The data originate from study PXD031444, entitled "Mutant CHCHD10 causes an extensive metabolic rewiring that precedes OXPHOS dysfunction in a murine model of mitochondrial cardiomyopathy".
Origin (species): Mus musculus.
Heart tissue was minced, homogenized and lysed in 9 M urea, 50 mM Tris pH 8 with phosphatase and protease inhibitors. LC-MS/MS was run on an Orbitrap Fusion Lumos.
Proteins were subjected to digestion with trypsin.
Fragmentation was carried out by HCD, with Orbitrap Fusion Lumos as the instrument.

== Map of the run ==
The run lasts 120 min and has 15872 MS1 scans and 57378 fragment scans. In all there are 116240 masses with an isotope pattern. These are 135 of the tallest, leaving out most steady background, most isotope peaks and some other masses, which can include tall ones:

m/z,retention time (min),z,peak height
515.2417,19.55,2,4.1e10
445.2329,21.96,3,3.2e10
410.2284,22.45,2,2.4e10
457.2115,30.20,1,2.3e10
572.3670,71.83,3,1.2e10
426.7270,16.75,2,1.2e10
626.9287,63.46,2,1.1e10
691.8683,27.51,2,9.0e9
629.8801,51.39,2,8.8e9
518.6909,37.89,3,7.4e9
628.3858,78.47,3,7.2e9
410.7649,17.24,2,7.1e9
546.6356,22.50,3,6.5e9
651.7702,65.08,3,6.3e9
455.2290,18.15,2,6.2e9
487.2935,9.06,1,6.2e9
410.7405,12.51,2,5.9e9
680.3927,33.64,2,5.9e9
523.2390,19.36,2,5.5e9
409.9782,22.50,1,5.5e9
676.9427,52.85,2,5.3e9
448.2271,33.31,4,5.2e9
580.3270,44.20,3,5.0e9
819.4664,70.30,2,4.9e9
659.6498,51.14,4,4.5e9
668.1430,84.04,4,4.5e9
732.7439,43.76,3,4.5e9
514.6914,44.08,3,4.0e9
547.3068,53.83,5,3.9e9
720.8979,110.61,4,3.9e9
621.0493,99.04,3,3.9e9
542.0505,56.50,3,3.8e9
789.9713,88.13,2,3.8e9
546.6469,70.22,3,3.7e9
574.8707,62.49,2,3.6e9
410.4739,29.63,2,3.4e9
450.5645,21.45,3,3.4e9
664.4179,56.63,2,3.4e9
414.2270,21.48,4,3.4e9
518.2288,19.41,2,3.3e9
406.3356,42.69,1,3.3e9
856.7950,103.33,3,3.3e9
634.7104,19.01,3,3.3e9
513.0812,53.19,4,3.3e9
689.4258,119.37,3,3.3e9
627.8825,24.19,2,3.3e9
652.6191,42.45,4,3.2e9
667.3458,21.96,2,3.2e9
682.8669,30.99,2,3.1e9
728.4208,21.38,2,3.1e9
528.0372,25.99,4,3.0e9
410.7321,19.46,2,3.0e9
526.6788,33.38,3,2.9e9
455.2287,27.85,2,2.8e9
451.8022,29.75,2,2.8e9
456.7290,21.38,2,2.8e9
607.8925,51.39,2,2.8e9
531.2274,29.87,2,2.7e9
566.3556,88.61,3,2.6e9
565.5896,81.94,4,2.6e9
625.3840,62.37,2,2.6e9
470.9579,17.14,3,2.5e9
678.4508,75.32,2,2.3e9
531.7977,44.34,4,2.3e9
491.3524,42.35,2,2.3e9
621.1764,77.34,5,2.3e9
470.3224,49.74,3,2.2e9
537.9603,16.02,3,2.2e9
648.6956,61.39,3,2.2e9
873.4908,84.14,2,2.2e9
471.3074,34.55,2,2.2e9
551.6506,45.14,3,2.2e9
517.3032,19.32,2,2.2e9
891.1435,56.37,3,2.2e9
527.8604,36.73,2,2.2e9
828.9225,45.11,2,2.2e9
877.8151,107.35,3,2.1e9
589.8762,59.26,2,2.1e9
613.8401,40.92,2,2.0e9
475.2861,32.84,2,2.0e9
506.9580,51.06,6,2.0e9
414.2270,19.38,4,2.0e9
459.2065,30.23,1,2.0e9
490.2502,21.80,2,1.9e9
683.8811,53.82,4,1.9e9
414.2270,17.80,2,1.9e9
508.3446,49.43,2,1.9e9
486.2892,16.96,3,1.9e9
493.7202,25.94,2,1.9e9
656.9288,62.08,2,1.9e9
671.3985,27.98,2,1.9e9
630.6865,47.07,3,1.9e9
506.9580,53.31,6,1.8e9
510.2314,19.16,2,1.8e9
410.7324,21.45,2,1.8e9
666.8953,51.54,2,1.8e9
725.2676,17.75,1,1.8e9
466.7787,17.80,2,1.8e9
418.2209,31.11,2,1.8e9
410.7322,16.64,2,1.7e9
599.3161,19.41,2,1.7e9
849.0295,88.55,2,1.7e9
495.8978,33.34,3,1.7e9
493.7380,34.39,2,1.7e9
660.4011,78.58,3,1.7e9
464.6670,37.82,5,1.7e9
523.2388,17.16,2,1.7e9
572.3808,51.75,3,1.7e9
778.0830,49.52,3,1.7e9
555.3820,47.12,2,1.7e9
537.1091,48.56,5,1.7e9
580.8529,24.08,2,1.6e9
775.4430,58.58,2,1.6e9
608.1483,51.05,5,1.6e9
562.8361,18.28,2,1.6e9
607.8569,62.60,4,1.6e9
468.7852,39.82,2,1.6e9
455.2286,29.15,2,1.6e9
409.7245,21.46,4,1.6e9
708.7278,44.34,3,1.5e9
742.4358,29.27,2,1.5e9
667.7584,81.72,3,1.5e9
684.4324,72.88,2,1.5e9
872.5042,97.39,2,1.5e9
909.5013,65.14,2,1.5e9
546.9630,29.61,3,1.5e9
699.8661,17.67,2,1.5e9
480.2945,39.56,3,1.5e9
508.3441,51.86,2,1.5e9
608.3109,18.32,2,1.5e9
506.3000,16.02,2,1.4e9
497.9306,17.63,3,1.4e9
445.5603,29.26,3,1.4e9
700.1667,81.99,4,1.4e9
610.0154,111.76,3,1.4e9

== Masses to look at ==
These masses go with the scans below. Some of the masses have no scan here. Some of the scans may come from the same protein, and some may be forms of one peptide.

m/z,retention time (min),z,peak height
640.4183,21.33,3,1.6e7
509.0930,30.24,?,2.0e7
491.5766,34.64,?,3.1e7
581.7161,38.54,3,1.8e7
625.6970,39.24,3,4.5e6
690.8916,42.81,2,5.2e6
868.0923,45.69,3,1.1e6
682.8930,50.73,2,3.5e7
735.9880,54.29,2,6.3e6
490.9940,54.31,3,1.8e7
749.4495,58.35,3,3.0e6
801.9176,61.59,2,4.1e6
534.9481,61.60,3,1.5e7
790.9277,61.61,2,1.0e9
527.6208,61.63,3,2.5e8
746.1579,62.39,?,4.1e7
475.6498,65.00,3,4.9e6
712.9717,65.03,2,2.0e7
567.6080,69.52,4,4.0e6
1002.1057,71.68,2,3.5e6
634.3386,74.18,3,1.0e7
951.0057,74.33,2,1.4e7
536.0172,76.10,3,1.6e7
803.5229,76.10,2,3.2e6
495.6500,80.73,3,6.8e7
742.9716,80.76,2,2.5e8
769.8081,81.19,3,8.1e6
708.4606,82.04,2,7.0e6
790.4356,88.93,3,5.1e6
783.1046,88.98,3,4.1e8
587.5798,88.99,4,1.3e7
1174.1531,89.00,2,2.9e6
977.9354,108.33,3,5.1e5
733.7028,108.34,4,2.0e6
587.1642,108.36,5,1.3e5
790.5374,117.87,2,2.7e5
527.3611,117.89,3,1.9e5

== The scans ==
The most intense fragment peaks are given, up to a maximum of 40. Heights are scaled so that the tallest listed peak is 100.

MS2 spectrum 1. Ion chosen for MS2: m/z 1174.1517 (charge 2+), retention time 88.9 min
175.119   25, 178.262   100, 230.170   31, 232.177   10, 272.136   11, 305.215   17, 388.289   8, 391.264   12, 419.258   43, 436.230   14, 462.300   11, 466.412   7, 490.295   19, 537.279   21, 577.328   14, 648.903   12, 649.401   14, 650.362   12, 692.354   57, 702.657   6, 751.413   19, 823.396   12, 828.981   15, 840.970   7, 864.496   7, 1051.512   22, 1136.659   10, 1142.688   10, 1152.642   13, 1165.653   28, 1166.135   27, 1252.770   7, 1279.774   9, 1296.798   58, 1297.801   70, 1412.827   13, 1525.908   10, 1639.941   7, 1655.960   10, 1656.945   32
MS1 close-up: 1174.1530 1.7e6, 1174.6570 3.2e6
Peak assignments: 175.119: y1, 272.136: y2-NH3, 305.215: whole tag, 391.264: a1, 419.258: b1, 436.230: y3, 462.300: a2, 490.295: b2, 537.279: y4, 577.328: b3, 648.903: y8^2+, 649.401: y8^2+ 13C, 650.362: y5, 692.354: b4, 751.413: y6, 823.396: b5, 864.496: y7, 1051.512: b7, 1279.774: y8-NH3, 1296.798: y8, 1297.801: y8 13C, 1655.960: y11
Match: [TMTpro]-NASDMIDK[TMTpro]LTLTFNR
Chance of being right: 0.99

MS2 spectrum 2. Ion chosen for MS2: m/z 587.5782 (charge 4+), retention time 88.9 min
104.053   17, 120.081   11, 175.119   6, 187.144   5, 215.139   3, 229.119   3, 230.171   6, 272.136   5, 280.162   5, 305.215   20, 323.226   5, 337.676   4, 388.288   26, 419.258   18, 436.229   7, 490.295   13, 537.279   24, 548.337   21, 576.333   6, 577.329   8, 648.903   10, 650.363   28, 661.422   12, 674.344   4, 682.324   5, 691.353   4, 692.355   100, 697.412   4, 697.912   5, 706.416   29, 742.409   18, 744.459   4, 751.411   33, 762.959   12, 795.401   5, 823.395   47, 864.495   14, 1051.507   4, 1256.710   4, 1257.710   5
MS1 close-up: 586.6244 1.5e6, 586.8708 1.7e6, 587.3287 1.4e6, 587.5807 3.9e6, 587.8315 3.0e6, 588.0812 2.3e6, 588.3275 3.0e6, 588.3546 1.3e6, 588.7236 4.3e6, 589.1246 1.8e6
The same neutral mass as scan 1, in a different charge state and at about the same time. Shared peaks include that scan's b7, y1, y3, y4, y5, y6, y7 and y8^2+.
Peak assignments: 104.053: M immonium, 120.081: F immonium, 175.119: y1, 187.144: internal LT-CO, 215.139: internal LT, 229.119: internal ID, 272.136: y2-NH3, 305.215: whole tag, 419.258: b1, 436.229: y3, 490.295: b2, 537.279: y4, 548.337: internal DK[TMTpro], 577.329: b3, 648.903: y8^2+, 650.363: y5, 661.422: internal IDK[TMTpro], 674.344: b4-H2O, 692.355: b4, 697.412: y9-H2O^2+, 697.912: y9-H2O^2+ 13C, 706.416: y9^2+, 742.409: b8^2+, 751.411: y6, 762.959: y10^2+, 795.401: a5, 823.395: b5, 864.495: y7, 1051.507: b7
Match: [TMTpro]-NASDMIDK[TMTpro]LTLTFNR
Chance of being right: 0.99

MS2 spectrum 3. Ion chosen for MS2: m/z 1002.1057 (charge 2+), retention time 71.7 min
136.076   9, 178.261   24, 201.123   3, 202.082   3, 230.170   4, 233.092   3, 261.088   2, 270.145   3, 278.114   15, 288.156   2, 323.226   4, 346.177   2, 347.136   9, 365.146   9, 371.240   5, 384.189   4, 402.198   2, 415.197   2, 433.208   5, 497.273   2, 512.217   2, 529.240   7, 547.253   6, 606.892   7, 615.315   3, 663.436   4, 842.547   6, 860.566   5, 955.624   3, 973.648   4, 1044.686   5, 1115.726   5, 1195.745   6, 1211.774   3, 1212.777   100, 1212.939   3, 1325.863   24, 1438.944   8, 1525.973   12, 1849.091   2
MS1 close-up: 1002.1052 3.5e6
Peak assignments: 136.076: Y immonium, 201.123: internal SL, 202.082: internal NS, 261.088: b2-NH3, 270.145: internal SLS-H2O, 278.114: b2, 288.156: internal SLS, 347.136: b3-H2O, 365.146: b3, 371.240: y3, 402.198: internal NSLS, 547.253: b5-H2O, 606.892: y9^2+, 663.436: y10^2+, 842.547: internal PAALGK[TMTpro], 860.566: y5, 973.648: y6, 1044.686: y7, 1115.726: y8, 1195.745: y9-NH3, 1212.777: y9, 1325.863: y10, 1438.944: y11, 1525.973: y12
Match: YNSLSILPAALGK[TMTpro]PVR
Chance of being right: 0.99

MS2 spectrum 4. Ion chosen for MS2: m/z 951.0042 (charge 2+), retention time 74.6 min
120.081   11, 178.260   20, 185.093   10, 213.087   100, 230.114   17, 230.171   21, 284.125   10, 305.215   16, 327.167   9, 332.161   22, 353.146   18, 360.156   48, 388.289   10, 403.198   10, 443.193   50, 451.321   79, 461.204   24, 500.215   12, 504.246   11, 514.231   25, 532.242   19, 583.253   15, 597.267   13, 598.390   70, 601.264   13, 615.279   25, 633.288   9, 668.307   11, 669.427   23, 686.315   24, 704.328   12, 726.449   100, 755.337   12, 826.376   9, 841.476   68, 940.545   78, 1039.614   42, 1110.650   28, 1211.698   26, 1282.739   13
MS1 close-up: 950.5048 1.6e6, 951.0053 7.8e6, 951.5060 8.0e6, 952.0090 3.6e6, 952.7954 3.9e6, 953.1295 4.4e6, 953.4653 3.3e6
Peak assignments: 120.081: F immonium, 185.093: internal PD-CO, 213.087: internal PD, 284.125: internal APD, 305.215: whole tag, 353.146: b4-H2O, 360.156: internal PDF, 451.321: y1, 461.204: internal PDFT, 500.215: b5-H2O, 532.242: internal PDFTA, 598.390: y2, 601.264: b6-H2O, 633.288: internal PDFTAT, 669.427: y3, 726.449: y4, 841.476: y5, 940.545: y6, 1039.614: y7, 1110.650: y8, 1211.698: y9, 1282.739: y10
Match: SAPDFTATAVVDGAFK[TMTpro]
Chance of being right: 0.99

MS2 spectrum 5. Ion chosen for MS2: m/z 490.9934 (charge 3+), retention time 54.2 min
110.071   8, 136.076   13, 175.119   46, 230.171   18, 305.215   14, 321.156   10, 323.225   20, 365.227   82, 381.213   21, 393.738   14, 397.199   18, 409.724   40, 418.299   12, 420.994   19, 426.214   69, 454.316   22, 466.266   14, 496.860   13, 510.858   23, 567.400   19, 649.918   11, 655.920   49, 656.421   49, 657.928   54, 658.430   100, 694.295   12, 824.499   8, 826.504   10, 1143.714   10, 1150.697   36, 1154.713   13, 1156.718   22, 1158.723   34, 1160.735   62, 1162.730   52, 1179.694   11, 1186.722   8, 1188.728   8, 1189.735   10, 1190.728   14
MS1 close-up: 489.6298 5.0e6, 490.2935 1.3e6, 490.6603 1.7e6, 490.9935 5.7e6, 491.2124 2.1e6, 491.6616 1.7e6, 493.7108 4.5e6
Peak assignments: 136.076: Y immonium, 175.119: y1, 305.215: whole tag, 321.156: y2-NH3, 418.299: b1, 454.316: b3^2+, 510.858: b4^2+, 567.400: b5^2+
Match: [TMTpro]-IK[TMTpro]GILYR
Chance of being right: 0.90

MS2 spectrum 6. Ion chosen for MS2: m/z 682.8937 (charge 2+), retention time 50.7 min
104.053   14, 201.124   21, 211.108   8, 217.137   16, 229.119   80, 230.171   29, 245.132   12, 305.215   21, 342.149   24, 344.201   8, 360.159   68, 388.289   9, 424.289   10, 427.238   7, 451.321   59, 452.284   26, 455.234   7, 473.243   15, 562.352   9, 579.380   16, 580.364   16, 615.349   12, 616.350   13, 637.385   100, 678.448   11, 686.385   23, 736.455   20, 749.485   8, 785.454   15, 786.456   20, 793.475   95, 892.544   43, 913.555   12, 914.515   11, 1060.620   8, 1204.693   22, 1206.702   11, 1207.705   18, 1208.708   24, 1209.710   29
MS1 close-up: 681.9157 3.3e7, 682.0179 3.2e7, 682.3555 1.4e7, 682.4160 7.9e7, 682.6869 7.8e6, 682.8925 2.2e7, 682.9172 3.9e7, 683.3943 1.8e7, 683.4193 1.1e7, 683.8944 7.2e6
Peak assignments: 104.053: M immonium, 201.124: a2, 211.108: b2-H2O, 217.137: internal MI-CO, 229.119: b2, 245.132: internal MI, 305.215: whole tag, 342.149: b3-H2O, 344.201: internal VMI, 360.159: b3, 451.321: y1, 455.234: b4-H2O, 473.243: b4, 562.352: y2-H2O, 580.364: y2, 637.385: y3, 736.455: y4, 793.475: y5, 892.544: y6
Match: EVMIVGVGEK[TMTpro]
Chance of being right: 0.99

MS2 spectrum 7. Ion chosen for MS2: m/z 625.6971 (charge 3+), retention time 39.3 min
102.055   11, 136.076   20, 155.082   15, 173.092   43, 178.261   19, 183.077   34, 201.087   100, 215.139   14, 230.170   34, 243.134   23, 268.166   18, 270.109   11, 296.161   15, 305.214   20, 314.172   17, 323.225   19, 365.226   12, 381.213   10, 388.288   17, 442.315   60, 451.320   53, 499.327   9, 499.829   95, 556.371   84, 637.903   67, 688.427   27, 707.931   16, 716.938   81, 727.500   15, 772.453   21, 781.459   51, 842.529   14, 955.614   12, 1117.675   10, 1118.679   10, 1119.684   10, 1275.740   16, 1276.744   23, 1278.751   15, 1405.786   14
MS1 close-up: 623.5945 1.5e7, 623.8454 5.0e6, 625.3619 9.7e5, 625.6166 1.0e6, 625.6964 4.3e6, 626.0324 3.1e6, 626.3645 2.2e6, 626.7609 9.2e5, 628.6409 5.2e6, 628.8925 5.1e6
Peak assignments: 102.055: a1, 136.076: Y immonium, 173.092: a2, 183.077: b2-H2O, 201.087: b2, 215.139: internal IE-CO, 243.134: internal IE, 296.161: b3-H2O, 305.214: whole tag, 314.172: b3, 442.315: y2^2+, 451.320: y1, 499.829: y3^2+, 556.371: y4^2+, 637.903: y5^2+, 688.427: y6^2+, 707.931: y7-H2O^2+, 716.938: y7^2+, 772.453: y8-H2O^2+, 781.459: y8^2+
Match: EAIEGTYIDK[TMTpro]K[TMTpro]
Chance of being right: 0.99

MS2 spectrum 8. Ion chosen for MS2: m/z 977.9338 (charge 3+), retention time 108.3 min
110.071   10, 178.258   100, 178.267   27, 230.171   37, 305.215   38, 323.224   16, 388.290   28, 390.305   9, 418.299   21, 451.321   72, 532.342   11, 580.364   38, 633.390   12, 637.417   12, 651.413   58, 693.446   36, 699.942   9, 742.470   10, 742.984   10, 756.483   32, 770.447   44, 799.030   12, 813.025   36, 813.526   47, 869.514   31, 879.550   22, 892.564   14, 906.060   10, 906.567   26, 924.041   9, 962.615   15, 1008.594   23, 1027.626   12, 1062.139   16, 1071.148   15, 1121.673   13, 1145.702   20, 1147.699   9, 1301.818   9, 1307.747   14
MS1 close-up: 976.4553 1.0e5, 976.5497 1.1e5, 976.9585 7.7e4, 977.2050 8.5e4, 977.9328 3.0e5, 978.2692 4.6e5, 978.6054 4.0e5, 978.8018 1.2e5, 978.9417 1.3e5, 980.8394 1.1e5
Peak assignments: 110.071: H immonium, 305.215: whole tag, 390.305: a1, 418.299: b1, 451.321: y1, 532.342: b2, 580.364: y2, 633.390: b3, 651.413: b6^2+, 693.446: y3, 699.942: b7^2+, 756.483: b8^2+, 770.447: b4, 813.025: b9^2+, 813.526: b9^2+ 13C, 869.514: b5, 879.550: y5, 906.060: b10^2+, 962.615: b11^2+, 1008.594: y6, 1062.139: b13-NH3^2+, 1121.673: y7, 1301.818: b6, 1307.747: y8
Match: [TMTpro]-LNTHVK[TMTpro]PLIWIESVIEK[TMTpro]
Chance of being right: 0.99

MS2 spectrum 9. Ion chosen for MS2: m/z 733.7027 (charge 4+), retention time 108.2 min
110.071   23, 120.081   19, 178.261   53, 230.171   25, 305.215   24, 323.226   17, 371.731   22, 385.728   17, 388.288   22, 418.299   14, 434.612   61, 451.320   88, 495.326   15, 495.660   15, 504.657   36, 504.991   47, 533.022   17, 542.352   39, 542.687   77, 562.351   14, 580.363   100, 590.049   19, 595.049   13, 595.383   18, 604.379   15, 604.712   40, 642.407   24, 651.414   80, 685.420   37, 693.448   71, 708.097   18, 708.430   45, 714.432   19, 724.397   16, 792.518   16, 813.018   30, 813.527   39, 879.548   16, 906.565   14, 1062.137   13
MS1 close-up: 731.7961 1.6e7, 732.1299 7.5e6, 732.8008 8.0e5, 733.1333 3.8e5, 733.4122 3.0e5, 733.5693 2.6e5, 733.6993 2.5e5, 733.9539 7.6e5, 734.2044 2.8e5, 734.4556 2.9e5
The same neutral mass as scan 8, at another charge and at about the same time. Recurring here: that scan's b1, b6^2+, b9^2+, y1, y2, y3 and y5.
Peak assignments: 110.071: H immonium, 305.215: whole tag, 385.728: b4^2+, 418.299: b1, 434.612: b6^3+, 451.320: y1, 504.657: b8^3+, 504.991: b8^3+ 13C, 542.352: b9^3+, 562.351: y2-H2O, 580.363: y2, 604.379: b10^3+, 642.407: b6-H2O^2+, 651.414: b6^2+, 693.448: y3, 792.518: y4, 813.018: b9^2+, 813.527: b9^2+ 13C, 879.548: y5, 1062.137: b13-NH3^2+
Match: [TMTpro]-LNTHVK[TMTpro]PLIWIESVIEK[TMTpro]
Chance of being right: 0.99

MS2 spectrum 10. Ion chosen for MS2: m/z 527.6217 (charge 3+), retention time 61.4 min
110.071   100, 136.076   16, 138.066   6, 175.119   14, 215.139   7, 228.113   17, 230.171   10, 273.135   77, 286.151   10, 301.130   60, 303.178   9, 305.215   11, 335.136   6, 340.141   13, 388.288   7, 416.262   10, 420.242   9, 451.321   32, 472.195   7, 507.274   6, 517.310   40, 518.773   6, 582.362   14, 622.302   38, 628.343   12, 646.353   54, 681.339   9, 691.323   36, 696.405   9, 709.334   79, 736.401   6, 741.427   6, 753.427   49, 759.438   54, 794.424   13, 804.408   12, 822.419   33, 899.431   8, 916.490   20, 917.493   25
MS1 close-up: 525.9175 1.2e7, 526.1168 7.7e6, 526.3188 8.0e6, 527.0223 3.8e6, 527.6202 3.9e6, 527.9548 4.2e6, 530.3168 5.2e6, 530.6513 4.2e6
Peak assignments: 175.119: y1, 215.139: internal TL, 286.151: y2-NH3, 303.178: y2, 305.215: whole tag, 416.262: y3, 420.242: b1, 507.274: b2, 517.310: y4, 622.302: b3, 628.343: y5-H2O, 646.353: y5, 681.339: a4, 691.323: b4-H2O, 709.334: b4, 741.427: y6-H2O, 759.438: y6, 794.424: a5, 804.408: b5-H2O, 822.419: b5, 917.493: b6-H2O
Match: [TMTpro]-DSDSILETLQR
Chance of being right: 0.99

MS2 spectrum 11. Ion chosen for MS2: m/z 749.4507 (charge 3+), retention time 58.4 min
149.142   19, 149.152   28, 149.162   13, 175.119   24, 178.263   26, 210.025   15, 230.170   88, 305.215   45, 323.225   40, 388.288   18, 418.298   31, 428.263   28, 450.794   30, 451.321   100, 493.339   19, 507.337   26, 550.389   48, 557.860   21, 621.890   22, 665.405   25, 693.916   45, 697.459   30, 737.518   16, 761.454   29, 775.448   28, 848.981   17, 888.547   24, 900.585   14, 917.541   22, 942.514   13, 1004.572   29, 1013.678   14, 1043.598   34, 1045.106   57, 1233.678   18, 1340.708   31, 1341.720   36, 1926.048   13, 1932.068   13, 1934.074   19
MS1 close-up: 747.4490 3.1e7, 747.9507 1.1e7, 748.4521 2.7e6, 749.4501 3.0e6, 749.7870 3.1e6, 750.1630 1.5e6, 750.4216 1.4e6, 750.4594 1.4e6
Peak assignments: 305.215: whole tag, 450.794: b2^2+, 451.321: y1, 507.337: b3^2+, 550.389: y2, 557.860: b4^2+, 621.890: b5^2+, 665.405: b6^2+, 693.916: b7^2+, 697.459: y3, 737.518: b1, 775.448: b8^2+, 848.981: b9^2+, 900.585: b2, 917.541: y5, 1004.572: y6, 1233.678: y8
Match: [TMTpro]-K[TMTpro]YITQSGYFVK[TMTpro]
Chance of being right: 0.99

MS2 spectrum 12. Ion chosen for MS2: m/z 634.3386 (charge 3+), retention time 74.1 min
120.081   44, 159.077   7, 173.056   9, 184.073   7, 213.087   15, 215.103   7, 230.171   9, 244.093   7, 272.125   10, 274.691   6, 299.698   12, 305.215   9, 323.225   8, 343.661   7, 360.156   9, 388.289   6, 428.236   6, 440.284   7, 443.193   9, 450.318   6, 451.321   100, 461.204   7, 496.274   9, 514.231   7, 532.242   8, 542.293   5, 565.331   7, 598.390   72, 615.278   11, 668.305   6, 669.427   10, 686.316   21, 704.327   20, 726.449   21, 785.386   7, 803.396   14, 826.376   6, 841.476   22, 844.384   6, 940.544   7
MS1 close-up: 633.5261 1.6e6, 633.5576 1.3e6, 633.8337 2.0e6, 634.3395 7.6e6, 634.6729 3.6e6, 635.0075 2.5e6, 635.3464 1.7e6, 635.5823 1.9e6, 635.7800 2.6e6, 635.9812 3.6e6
The same neutral mass as scan 4, at another charge and at about the same time. Recurring here: scan 4's y1, y2, y3, y4, y5 and y6.
Peak assignments: 120.081: F immonium, 159.077: b2, 173.056: internal DG, 213.087: internal PD, 215.103: internal VD, 244.093: internal DGA, 272.125: internal VDG, 299.698: y2^2+, 305.215: whole tag, 360.156: internal PDF, 451.321: y1, 461.204: internal PDFT, 532.242: internal PDFTA, 598.390: y2, 669.427: y3, 726.449: y4, 841.476: y5, 844.384: b9-H2O, 940.544: y6
Match: SAPDFTATAVVDGAFK[TMTpro]
Chance of being right: 0.90

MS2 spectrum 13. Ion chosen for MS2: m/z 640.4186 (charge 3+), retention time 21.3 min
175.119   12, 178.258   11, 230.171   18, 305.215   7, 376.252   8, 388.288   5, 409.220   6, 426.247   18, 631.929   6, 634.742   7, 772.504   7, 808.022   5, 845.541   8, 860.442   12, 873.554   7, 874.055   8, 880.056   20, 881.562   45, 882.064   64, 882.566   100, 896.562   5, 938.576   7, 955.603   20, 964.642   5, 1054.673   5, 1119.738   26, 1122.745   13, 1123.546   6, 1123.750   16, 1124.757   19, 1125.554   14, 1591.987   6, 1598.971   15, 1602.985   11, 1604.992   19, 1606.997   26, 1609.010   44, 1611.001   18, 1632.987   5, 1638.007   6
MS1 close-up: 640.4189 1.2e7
Peak assignments: 175.119: y1, 305.215: whole tag, 376.252: b1, 409.220: y4-NH3, 426.247: y4, 634.742: parent-NH3^3+, 772.504: y9^2+, 938.576: y6-NH3, 955.603: y6, 964.642: b4, 1054.673: y7
Match: [TMTpro]-AGK[TMTpro]VPK[TMTpro]PGPR
Chance of being right: 0.90

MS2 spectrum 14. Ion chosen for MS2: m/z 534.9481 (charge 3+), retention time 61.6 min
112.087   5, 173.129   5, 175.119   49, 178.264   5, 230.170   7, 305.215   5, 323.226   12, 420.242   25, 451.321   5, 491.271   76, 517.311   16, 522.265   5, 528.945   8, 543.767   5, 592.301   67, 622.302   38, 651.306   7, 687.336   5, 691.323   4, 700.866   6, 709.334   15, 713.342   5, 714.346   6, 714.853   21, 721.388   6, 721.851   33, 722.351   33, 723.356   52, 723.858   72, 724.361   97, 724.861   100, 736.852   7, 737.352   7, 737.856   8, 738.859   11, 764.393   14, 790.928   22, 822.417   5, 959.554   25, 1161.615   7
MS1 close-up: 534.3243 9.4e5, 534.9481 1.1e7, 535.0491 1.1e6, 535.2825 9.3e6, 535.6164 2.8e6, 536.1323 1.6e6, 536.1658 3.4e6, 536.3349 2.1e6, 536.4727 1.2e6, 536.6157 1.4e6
Relative to scan 10, the neutral mass is about 21.98 Da heavier. The peaks in common include that scan's b1, b3, b4, b5, y1 and y4.
Peak assignments: 112.087: R-NH3 immonium, 175.119: y1, 305.215: whole tag, 420.242: b1, 491.271: y8^2+, 517.311: y4, 528.945: parent-H2O^3+, 592.301: y10^2+, 622.302: b3, 651.306: y5-NH3, 691.323: b4-H2O, 709.334: b4, 764.393: y6-NH3, 822.417: b5
Match: [TMTpro]-DSDSILETLQR, carrying a sodium ion in place of a proton (+21.982 Da) at an undetermined site
Chance of being right: 0.90

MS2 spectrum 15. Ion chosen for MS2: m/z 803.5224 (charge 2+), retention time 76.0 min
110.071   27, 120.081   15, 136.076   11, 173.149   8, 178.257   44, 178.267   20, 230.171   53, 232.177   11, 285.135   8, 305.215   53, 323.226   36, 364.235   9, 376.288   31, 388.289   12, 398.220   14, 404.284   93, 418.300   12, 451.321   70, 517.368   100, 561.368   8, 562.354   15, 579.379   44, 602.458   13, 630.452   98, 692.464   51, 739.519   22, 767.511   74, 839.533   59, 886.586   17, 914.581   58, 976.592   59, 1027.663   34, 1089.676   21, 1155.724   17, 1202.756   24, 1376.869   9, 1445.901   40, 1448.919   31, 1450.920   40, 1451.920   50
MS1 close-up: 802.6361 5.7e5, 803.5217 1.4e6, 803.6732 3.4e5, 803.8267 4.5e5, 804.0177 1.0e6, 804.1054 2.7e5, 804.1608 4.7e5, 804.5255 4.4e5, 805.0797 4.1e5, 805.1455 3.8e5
Peak assignments: 110.071: H immonium, 120.081: F immonium, 285.135: internal HF, 305.215: whole tag, 364.235: internal LLH, 376.288: a1, 398.220: internal LHF, 404.284: b1, 451.321: y1, 517.368: b2, 561.368: y2-H2O, 562.354: y2-NH3, 579.379: y2, 602.458: a3, 630.452: b3, 692.464: y3, 739.519: a4, 767.511: b4, 839.533: y4, 886.586: a5, 914.581: b5, 976.592: y5, 1027.663: b6, 1089.676: y6, 1155.724: b7, 1202.756: y7
Match: [TMTpro]-VLLHFIQK[TMTpro]
Chance of being right: 0.99

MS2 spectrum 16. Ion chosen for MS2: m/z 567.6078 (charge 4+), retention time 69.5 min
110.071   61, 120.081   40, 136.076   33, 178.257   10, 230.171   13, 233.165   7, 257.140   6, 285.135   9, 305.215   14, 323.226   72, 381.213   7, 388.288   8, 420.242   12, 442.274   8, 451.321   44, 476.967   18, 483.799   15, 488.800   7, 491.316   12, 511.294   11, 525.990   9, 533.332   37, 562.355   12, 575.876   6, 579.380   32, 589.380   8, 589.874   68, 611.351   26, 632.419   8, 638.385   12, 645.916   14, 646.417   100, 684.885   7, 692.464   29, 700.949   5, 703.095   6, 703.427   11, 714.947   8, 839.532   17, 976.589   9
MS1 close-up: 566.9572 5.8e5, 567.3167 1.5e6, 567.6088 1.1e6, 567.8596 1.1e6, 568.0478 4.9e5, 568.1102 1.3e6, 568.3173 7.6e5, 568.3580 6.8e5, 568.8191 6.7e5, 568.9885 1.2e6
Compared with scan 15, this peptide measures about 661.37 Da heavier. Shared peaks include scan 15's y1, y2, y3, y4 and y5.
Peak assignments: 110.071: H immonium, 120.081: F immonium, 257.140: internal HF-CO, 285.135: internal HF, 305.215: whole tag, 451.321: y1, 476.967: b8^3+, 483.799: b4^2+, 488.800: y5^2+, 525.990: b9^3+, 533.332: b5^2+, 562.355: y2-NH3, 579.380: y2, 589.874: b6^2+, 646.417: b7^2+, 692.464: y3, 714.947: b8^2+, 839.532: y4, 976.589: y5
Match: [TMTpro]-GGDK[TMTpro]VLLHFIQK[TMTpro]
Chance of being right: 0.99

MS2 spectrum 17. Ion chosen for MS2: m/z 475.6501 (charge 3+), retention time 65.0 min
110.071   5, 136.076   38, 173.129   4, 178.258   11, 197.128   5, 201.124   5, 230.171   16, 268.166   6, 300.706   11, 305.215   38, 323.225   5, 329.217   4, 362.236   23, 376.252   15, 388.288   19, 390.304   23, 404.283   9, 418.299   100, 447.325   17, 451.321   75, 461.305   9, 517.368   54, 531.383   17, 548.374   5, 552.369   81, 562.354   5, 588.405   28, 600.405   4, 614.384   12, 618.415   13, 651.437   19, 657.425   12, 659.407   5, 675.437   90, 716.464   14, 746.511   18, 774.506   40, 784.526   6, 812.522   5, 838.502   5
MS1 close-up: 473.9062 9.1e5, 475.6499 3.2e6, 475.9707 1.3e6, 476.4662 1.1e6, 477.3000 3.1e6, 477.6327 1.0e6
Peak assignments: 173.129: internal LS-CO, 201.124: internal LS, 305.215: whole tag, 390.304: a1, 418.299: b1, 451.321: y1, 531.383: b2, 552.369: y2, 600.405: b3-H2O, 618.415: b3, 651.437: y3, 657.425: b4-H2O, 675.437: b4, 746.511: a5, 774.506: b5
Match: [TMTpro]-ILSGVVTK[TMTpro]
Chance of being right: 0.99

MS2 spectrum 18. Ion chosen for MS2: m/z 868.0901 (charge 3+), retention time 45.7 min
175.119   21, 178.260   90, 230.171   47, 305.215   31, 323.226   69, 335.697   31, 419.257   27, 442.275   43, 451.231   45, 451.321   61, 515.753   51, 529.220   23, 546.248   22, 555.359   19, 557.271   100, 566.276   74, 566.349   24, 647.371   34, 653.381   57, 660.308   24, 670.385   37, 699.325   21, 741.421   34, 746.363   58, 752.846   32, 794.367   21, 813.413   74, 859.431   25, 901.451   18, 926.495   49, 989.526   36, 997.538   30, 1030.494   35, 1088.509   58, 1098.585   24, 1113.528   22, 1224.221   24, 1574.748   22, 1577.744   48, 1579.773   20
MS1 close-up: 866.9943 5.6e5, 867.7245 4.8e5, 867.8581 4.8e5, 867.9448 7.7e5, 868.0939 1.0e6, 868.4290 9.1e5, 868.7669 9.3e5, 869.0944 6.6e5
Peak assignments: 305.215: whole tag, 335.697: b3^2+, 442.275: b1, 451.231: b5^2+, 451.321: y1, 515.753: b6^2+, 555.359: b2, 557.271: b7-H2O^2+, 566.276: b7^2+, 566.349: y2, 653.381: y3, 660.308: b9^2+, 670.385: b3, 741.421: b4, 752.846: b11^2+, 794.367: b12-H2O^2+, 813.413: y4, 901.451: b5, 926.495: y5, 997.538: y6, 1030.494: b6, 1098.585: y7, 1113.528: b7-H2O
Match: [TMTpro]-HLDAC[Carbamidomethyl]ETMGNATAIC[Carbamidomethyl]SDK[TMTpro]
Chance of being right: 0.99

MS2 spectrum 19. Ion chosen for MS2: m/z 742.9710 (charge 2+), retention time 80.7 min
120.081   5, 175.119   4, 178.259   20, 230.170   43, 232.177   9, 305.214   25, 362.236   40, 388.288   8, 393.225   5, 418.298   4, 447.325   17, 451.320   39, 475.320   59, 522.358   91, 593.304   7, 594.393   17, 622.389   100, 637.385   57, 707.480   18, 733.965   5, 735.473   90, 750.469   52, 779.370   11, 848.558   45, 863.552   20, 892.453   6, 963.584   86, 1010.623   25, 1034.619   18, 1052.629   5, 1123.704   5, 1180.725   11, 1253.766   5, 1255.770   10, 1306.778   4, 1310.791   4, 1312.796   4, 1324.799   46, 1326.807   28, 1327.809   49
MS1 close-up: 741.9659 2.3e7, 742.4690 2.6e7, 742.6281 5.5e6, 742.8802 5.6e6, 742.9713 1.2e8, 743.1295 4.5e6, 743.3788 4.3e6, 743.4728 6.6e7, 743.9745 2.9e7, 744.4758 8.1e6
Peak assignments: 120.081: F immonium, 305.214: whole tag, 362.236: b1, 447.325: a2, 451.320: y1, 475.320: b2, 522.358: y2, 594.393: a3, 622.389: b3, 637.385: y3, 707.480: a4, 733.965: parent-H2O^2+, 735.473: b4, 750.469: y4, 848.558: b5, 863.552: y5, 963.584: b6, 1010.623: y6, 1034.619: b7, 1123.704: y7
Match: [TMTpro]-GLFIIDAK[TMTpro]
Chance of being right: 0.99

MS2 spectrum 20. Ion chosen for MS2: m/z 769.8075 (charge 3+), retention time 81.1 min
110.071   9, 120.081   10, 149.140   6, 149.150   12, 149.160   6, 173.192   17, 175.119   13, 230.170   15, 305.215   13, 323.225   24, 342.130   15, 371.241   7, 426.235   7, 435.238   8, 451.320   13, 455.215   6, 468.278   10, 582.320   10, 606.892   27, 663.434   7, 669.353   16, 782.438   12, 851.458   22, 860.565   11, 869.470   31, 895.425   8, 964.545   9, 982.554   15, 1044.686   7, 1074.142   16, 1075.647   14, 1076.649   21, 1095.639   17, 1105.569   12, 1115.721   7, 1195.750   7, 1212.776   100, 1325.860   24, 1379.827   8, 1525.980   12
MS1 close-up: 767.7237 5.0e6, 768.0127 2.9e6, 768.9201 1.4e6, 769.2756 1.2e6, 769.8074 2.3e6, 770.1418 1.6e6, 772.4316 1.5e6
Relative to scan 3, this peptide measures about 304.20 Da heavier. Shared peaks include scan 3's y5, y7, y8, y9, y9^2+, y10, y10^2+ and y12. Moved by the same mass: that scan's b2 to 582.320, b3 to 669.353.
Peak assignments: 175.119: y1, 305.215: whole tag, 371.241: y3, 468.278: b1, 582.320: b2, 606.892: y9^2+, 663.434: y10^2+, 669.353: b3, 782.438: b4, 851.458: b5-H2O, 860.565: y5, 869.470: b5, 964.545: b6-H2O, 982.554: b6, 1044.686: y7, 1095.639: b7, 1115.721: y8, 1195.750: y9-NH3, 1212.776: y9, 1325.860: y10, 1525.980: y12
Match: [TMTpro]-YNSLSILPAALGK[TMTpro]PVR
Chance of being right: 0.99

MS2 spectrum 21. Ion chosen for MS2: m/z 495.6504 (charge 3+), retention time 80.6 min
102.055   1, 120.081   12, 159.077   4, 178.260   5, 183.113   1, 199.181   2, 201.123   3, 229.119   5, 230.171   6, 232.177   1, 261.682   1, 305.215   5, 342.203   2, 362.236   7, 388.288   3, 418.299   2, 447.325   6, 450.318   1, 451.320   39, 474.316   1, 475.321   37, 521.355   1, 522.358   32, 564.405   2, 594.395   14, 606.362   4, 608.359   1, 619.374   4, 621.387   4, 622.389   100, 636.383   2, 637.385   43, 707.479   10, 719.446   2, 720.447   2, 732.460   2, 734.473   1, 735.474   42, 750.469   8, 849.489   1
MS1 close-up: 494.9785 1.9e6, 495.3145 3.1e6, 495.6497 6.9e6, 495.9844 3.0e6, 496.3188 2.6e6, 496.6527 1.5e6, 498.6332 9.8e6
The same neutral mass as scan 19, at another charge and at about the same time. The peaks in common include that scan's b1, b2, b3, b4, y1, y2, y3 and y4.
Peak assignments: 120.081: F immonium, 201.123: internal ID-CO, 229.119: internal ID, 261.682: y2^2+, 305.215: whole tag, 342.203: internal IID, 362.236: b1, 447.325: a2, 451.320: y1, 475.321: b2, 522.358: y2, 594.395: a3, 619.374: y3-H2O, 622.389: b3, 637.385: y3, 707.479: a4, 732.460: y4-H2O, 735.474: b4, 750.469: y4
Match: [TMTpro]-GLFIIDAK[TMTpro]
Chance of being right: 0.99

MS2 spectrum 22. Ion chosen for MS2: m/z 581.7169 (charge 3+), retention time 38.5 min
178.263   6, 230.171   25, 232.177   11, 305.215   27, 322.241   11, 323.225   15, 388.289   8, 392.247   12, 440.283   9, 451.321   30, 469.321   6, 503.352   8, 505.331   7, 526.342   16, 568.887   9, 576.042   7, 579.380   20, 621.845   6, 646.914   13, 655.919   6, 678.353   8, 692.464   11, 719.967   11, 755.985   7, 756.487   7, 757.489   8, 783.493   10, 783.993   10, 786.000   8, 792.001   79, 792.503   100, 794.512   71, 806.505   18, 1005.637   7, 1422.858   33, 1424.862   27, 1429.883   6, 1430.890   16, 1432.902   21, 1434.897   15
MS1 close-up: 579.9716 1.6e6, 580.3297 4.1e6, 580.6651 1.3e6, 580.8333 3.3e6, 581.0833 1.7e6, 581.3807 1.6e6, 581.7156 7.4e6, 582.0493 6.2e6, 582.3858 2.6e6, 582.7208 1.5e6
Peak assignments: 305.215: whole tag, 392.247: b1, 451.321: y1, 469.321: b3^2+, 505.331: b2, 526.342: b4^2+, 576.042: parent-NH3^3+, 579.380: y2, 646.914: b6^2+, 692.464: y3, 806.505: y4
Match: [TMTpro]-SIK[TMTpro]NIQK[TMTpro]
Chance of being right: 0.99

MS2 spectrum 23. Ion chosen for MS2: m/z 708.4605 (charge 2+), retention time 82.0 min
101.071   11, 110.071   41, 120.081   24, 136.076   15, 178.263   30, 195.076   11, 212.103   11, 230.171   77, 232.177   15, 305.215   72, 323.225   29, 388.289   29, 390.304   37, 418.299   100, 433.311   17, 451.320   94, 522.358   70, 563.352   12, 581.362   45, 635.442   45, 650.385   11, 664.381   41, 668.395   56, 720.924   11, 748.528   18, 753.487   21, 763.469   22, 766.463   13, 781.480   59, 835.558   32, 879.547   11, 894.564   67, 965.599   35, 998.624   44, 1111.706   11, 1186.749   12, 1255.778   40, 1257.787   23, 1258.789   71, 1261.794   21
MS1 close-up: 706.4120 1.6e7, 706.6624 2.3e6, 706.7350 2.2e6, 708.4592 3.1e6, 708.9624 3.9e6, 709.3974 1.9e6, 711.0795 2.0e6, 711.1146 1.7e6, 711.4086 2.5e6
Peak assignments: 136.076: Y immonium, 305.215: whole tag, 390.304: a1, 418.299: b1, 433.311: y1-H2O, 451.320: y1, 522.358: y2, 563.352: b2-H2O, 581.362: b2, 635.442: y3, 650.385: b3-H2O, 668.395: b3, 748.528: y4, 753.487: a4, 763.469: b4-H2O, 781.480: b4, 835.558: y5, 894.564: b5, 965.599: b6, 998.624: y6
Match: [TMTpro]-LYSLLAK[TMTpro]
Chance of being right: 0.99

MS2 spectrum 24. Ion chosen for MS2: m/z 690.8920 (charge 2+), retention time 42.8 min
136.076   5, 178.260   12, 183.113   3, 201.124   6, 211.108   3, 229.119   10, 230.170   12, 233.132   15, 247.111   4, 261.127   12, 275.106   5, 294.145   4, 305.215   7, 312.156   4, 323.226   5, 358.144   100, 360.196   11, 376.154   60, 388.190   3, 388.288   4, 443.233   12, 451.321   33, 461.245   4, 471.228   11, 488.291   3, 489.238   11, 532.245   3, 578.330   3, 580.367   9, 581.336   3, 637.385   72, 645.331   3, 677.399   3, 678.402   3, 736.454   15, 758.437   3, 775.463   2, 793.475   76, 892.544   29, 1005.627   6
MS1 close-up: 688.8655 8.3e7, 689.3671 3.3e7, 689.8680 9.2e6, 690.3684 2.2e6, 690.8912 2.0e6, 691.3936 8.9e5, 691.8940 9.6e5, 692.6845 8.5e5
Compared with scan 6, this peptide measures about 16.00 Da heavier. Shared peaks include scan 6's b2, y1, y2, y3, y4, y5 and y6. Moved by the same mass: that scan's b3 to 376.154, b4 to 489.238.
Peak assignments: 201.124: a2, 211.108: b2-H2O, 229.119: b2, 233.132: internal M[Oxidation]I-CO, 247.111: internal VM[Oxidation], 261.127: internal M[Oxidation]I, 305.215: whole tag, 312.156: b3-CH4SO, 358.144: b3-H2O, 360.196: internal VM[Oxidation]I, 376.154: b3, 451.321: y1, 461.245: a4, 471.228: b4-H2O, 489.238: b4, 580.367: y2, 637.385: y3, 645.331: b6, 736.454: y4, 775.463: y5-H2O, 793.475: y5, 892.544: y6, 1005.627: y7
Match: EVM[Oxidation]IVGVGEK[TMTpro]
Chance of being right: 0.99

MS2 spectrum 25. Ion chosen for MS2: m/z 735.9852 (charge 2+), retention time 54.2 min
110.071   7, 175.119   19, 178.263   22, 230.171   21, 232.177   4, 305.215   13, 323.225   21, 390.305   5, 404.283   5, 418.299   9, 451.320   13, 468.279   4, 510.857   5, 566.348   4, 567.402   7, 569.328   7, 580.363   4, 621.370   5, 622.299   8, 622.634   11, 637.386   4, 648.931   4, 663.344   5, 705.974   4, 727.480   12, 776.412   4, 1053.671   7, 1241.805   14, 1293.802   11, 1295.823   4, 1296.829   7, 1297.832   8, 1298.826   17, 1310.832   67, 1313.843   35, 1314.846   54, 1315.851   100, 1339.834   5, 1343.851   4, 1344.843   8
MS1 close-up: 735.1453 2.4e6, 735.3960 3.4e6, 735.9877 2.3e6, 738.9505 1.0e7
Same neutral mass as scan 5, at another charge and at about the same time. Recurring here: that scan's b1, b4^2+, b5^2+ and y1.
Peak assignments: 175.119: y1, 305.215: whole tag, 390.305: a1, 418.299: b1, 510.857: b4^2+, 567.402: b5^2+, 621.370: y5, 648.931: b6^2+, 727.480: parent-NH3^2+, 1053.671: y6
Match: [TMTpro]-IK[TMTpro]GILYR
Chance of being right: 0.90

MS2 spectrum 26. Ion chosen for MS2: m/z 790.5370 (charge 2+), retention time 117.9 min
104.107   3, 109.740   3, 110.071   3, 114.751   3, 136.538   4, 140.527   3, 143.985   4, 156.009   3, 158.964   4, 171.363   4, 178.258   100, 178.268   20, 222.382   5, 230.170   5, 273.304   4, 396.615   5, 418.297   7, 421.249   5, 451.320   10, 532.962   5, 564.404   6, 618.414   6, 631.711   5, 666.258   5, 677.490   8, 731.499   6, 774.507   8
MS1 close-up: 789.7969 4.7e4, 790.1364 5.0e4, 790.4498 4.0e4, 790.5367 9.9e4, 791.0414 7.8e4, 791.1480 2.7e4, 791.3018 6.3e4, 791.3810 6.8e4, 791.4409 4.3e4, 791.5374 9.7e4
Peak assignments: 418.297: b1, 451.320: y1, 564.404: y2, 618.414: b3, 677.490: y3, 731.499: b4
Match: [TMTpro]-LSLLTAILK[TMTpro]
Chance of being right: 0.99

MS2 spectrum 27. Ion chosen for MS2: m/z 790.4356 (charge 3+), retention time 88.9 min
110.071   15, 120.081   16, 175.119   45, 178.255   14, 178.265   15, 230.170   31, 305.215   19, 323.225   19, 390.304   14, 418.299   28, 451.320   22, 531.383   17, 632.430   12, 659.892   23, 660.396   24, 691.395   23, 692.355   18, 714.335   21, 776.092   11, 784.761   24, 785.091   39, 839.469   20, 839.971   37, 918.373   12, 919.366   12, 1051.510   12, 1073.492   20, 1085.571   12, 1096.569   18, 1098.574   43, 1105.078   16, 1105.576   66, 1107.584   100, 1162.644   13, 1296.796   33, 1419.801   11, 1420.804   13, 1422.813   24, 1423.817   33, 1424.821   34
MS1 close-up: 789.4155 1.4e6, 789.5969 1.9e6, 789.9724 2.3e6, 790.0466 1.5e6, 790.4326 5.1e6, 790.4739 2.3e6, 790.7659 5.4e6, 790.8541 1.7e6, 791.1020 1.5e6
Peak assignments: -
Match: unidentified

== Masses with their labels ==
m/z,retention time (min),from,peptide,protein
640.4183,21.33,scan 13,[TMTpro]-AGK[TMTpro]VPK[TMTpro]PGPR,Ndufv2
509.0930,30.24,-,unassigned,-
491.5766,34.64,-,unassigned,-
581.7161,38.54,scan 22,[TMTpro]-SIK[TMTpro]NIQK[TMTpro],Atp5f1c
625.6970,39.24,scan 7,EAIEGTYIDK[TMTpro]K[TMTpro],Rps11
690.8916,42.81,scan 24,EVM[Oxidation]IVGVGEK[TMTpro],Atp5f1c
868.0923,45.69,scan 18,[TMTpro]-HLDAC[Carbamidomethyl]ETMGNATAIC[Carbamidomethyl]SDK[TMTpro],Atp2b4 (or a close relative)
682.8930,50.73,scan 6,EVMIVGVGEK[TMTpro],Atp5f1c
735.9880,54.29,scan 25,[TMTpro]-IK[TMTpro]GILYR,Atp5f1c
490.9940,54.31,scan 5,[TMTpro]-IK[TMTpro]GILYR,Atp5f1c
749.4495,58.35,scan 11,[TMTpro]-K[TMTpro]YITQSGYFVK[TMTpro],Adprh
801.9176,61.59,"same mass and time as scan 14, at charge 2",[TMTpro]-DSDSILETLQR + a sodium ion in place of a proton (+21.982 Da) (site open),Ndufv2
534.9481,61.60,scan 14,"[TMTpro]-DSDSILETLQR, carrying a sodium ion in place of a proton (+21.982 Da) at an undetermined site",Ndufv2
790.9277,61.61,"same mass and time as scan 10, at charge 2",[TMTpro]-DSDSILETLQR,Ndufv2
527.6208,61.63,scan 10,[TMTpro]-DSDSILETLQR,Ndufv2
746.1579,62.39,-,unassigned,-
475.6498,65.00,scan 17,[TMTpro]-ILSGVVTK[TMTpro],Rps11
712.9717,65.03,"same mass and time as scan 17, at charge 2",[TMTpro]-ILSGVVTK[TMTpro],Rps11
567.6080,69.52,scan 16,[TMTpro]-GGDK[TMTpro]VLLHFIQK[TMTpro],Prxl2b
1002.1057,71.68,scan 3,YNSLSILPAALGK[TMTpro]PVR,Prxl2b
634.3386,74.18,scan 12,SAPDFTATAVVDGAFK[TMTpro],Prdx2
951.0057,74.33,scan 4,SAPDFTATAVVDGAFK[TMTpro],Prdx2
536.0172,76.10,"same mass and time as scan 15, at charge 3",[TMTpro]-VLLHFIQK[TMTpro],Prxl2b
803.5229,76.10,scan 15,[TMTpro]-VLLHFIQK[TMTpro],Prxl2b
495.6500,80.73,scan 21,[TMTpro]-GLFIIDAK[TMTpro],Prdx2
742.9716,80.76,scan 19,[TMTpro]-GLFIIDAK[TMTpro],Prdx2
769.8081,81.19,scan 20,[TMTpro]-YNSLSILPAALGK[TMTpro]PVR,Prxl2b
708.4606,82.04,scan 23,[TMTpro]-LYSLLAK[TMTpro],Adprh
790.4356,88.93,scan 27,unassigned,-
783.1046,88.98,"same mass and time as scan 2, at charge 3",[TMTpro]-NASDMIDK[TMTpro]LTLTFNR,Atp5f1c
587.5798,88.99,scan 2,[TMTpro]-NASDMIDK[TMTpro]LTLTFNR,Atp5f1c
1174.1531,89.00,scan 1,[TMTpro]-NASDMIDK[TMTpro]LTLTFNR,Atp5f1c
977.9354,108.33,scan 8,[TMTpro]-LNTHVK[TMTpro]PLIWIESVIEK[TMTpro],Ap1m1
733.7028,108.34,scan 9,[TMTpro]-LNTHVK[TMTpro]PLIWIESVIEK[TMTpro],Ap1m1
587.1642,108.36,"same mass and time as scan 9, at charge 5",[TMTpro]-LNTHVK[TMTpro]PLIWIESVIEK[TMTpro],Ap1m1
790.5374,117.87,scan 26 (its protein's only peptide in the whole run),[TMTpro]-LSLLTAILK[TMTpro],Mlip (rests on one peptide)
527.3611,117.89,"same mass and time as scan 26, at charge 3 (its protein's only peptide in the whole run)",[TMTpro]-LSLLTAILK[TMTpro],Mlip (rests on one peptide)

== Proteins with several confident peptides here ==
- Scans 1, 2, 5, 6, 22, 24 and 25: 4 peptides of ATP synthase F(1) complex subunit gamma, mitochondrial (Atp5f1c, Q91VR2). These scans cover residues 37-43, 127-143 and 263-277 of its 298 residues.
- Scans 3, 15, 16 and 20: 3 peptides of Prostamide/prostaglandin F synthase (Prxl2b, Q9DB60). These scans cover residues 108-123 and 154-165 of its 201 residues.
- Scans 4, 12, 19 and 21: 2 peptides of Peroxiredoxin-2 (Prdx2, Q61171). These scans cover residues 11-26 and 128-135 of its 198 residues.
- Scans 7 and 17: 2 peptides of Small ribosomal subunit protein uS17 (Rps11, P62281). These scans cover residues 49-59 and 72-79 of its 158 residues.
- Scans 10, 13 and 14: 2 peptides of NADH dehydrogenase [ubiquinone] flavoprotein 2, mitochondrial (Ndufv2, Q9D6J6). These scans cover residues 143-153 and 209-218 of its 248 residues.
- Scans 11 and 23: 2 peptides of ADP-ribosylhydrolase ARH1 (Adprh, P54923). These scans cover residues 84-90 and 209-219 of its 362 residues.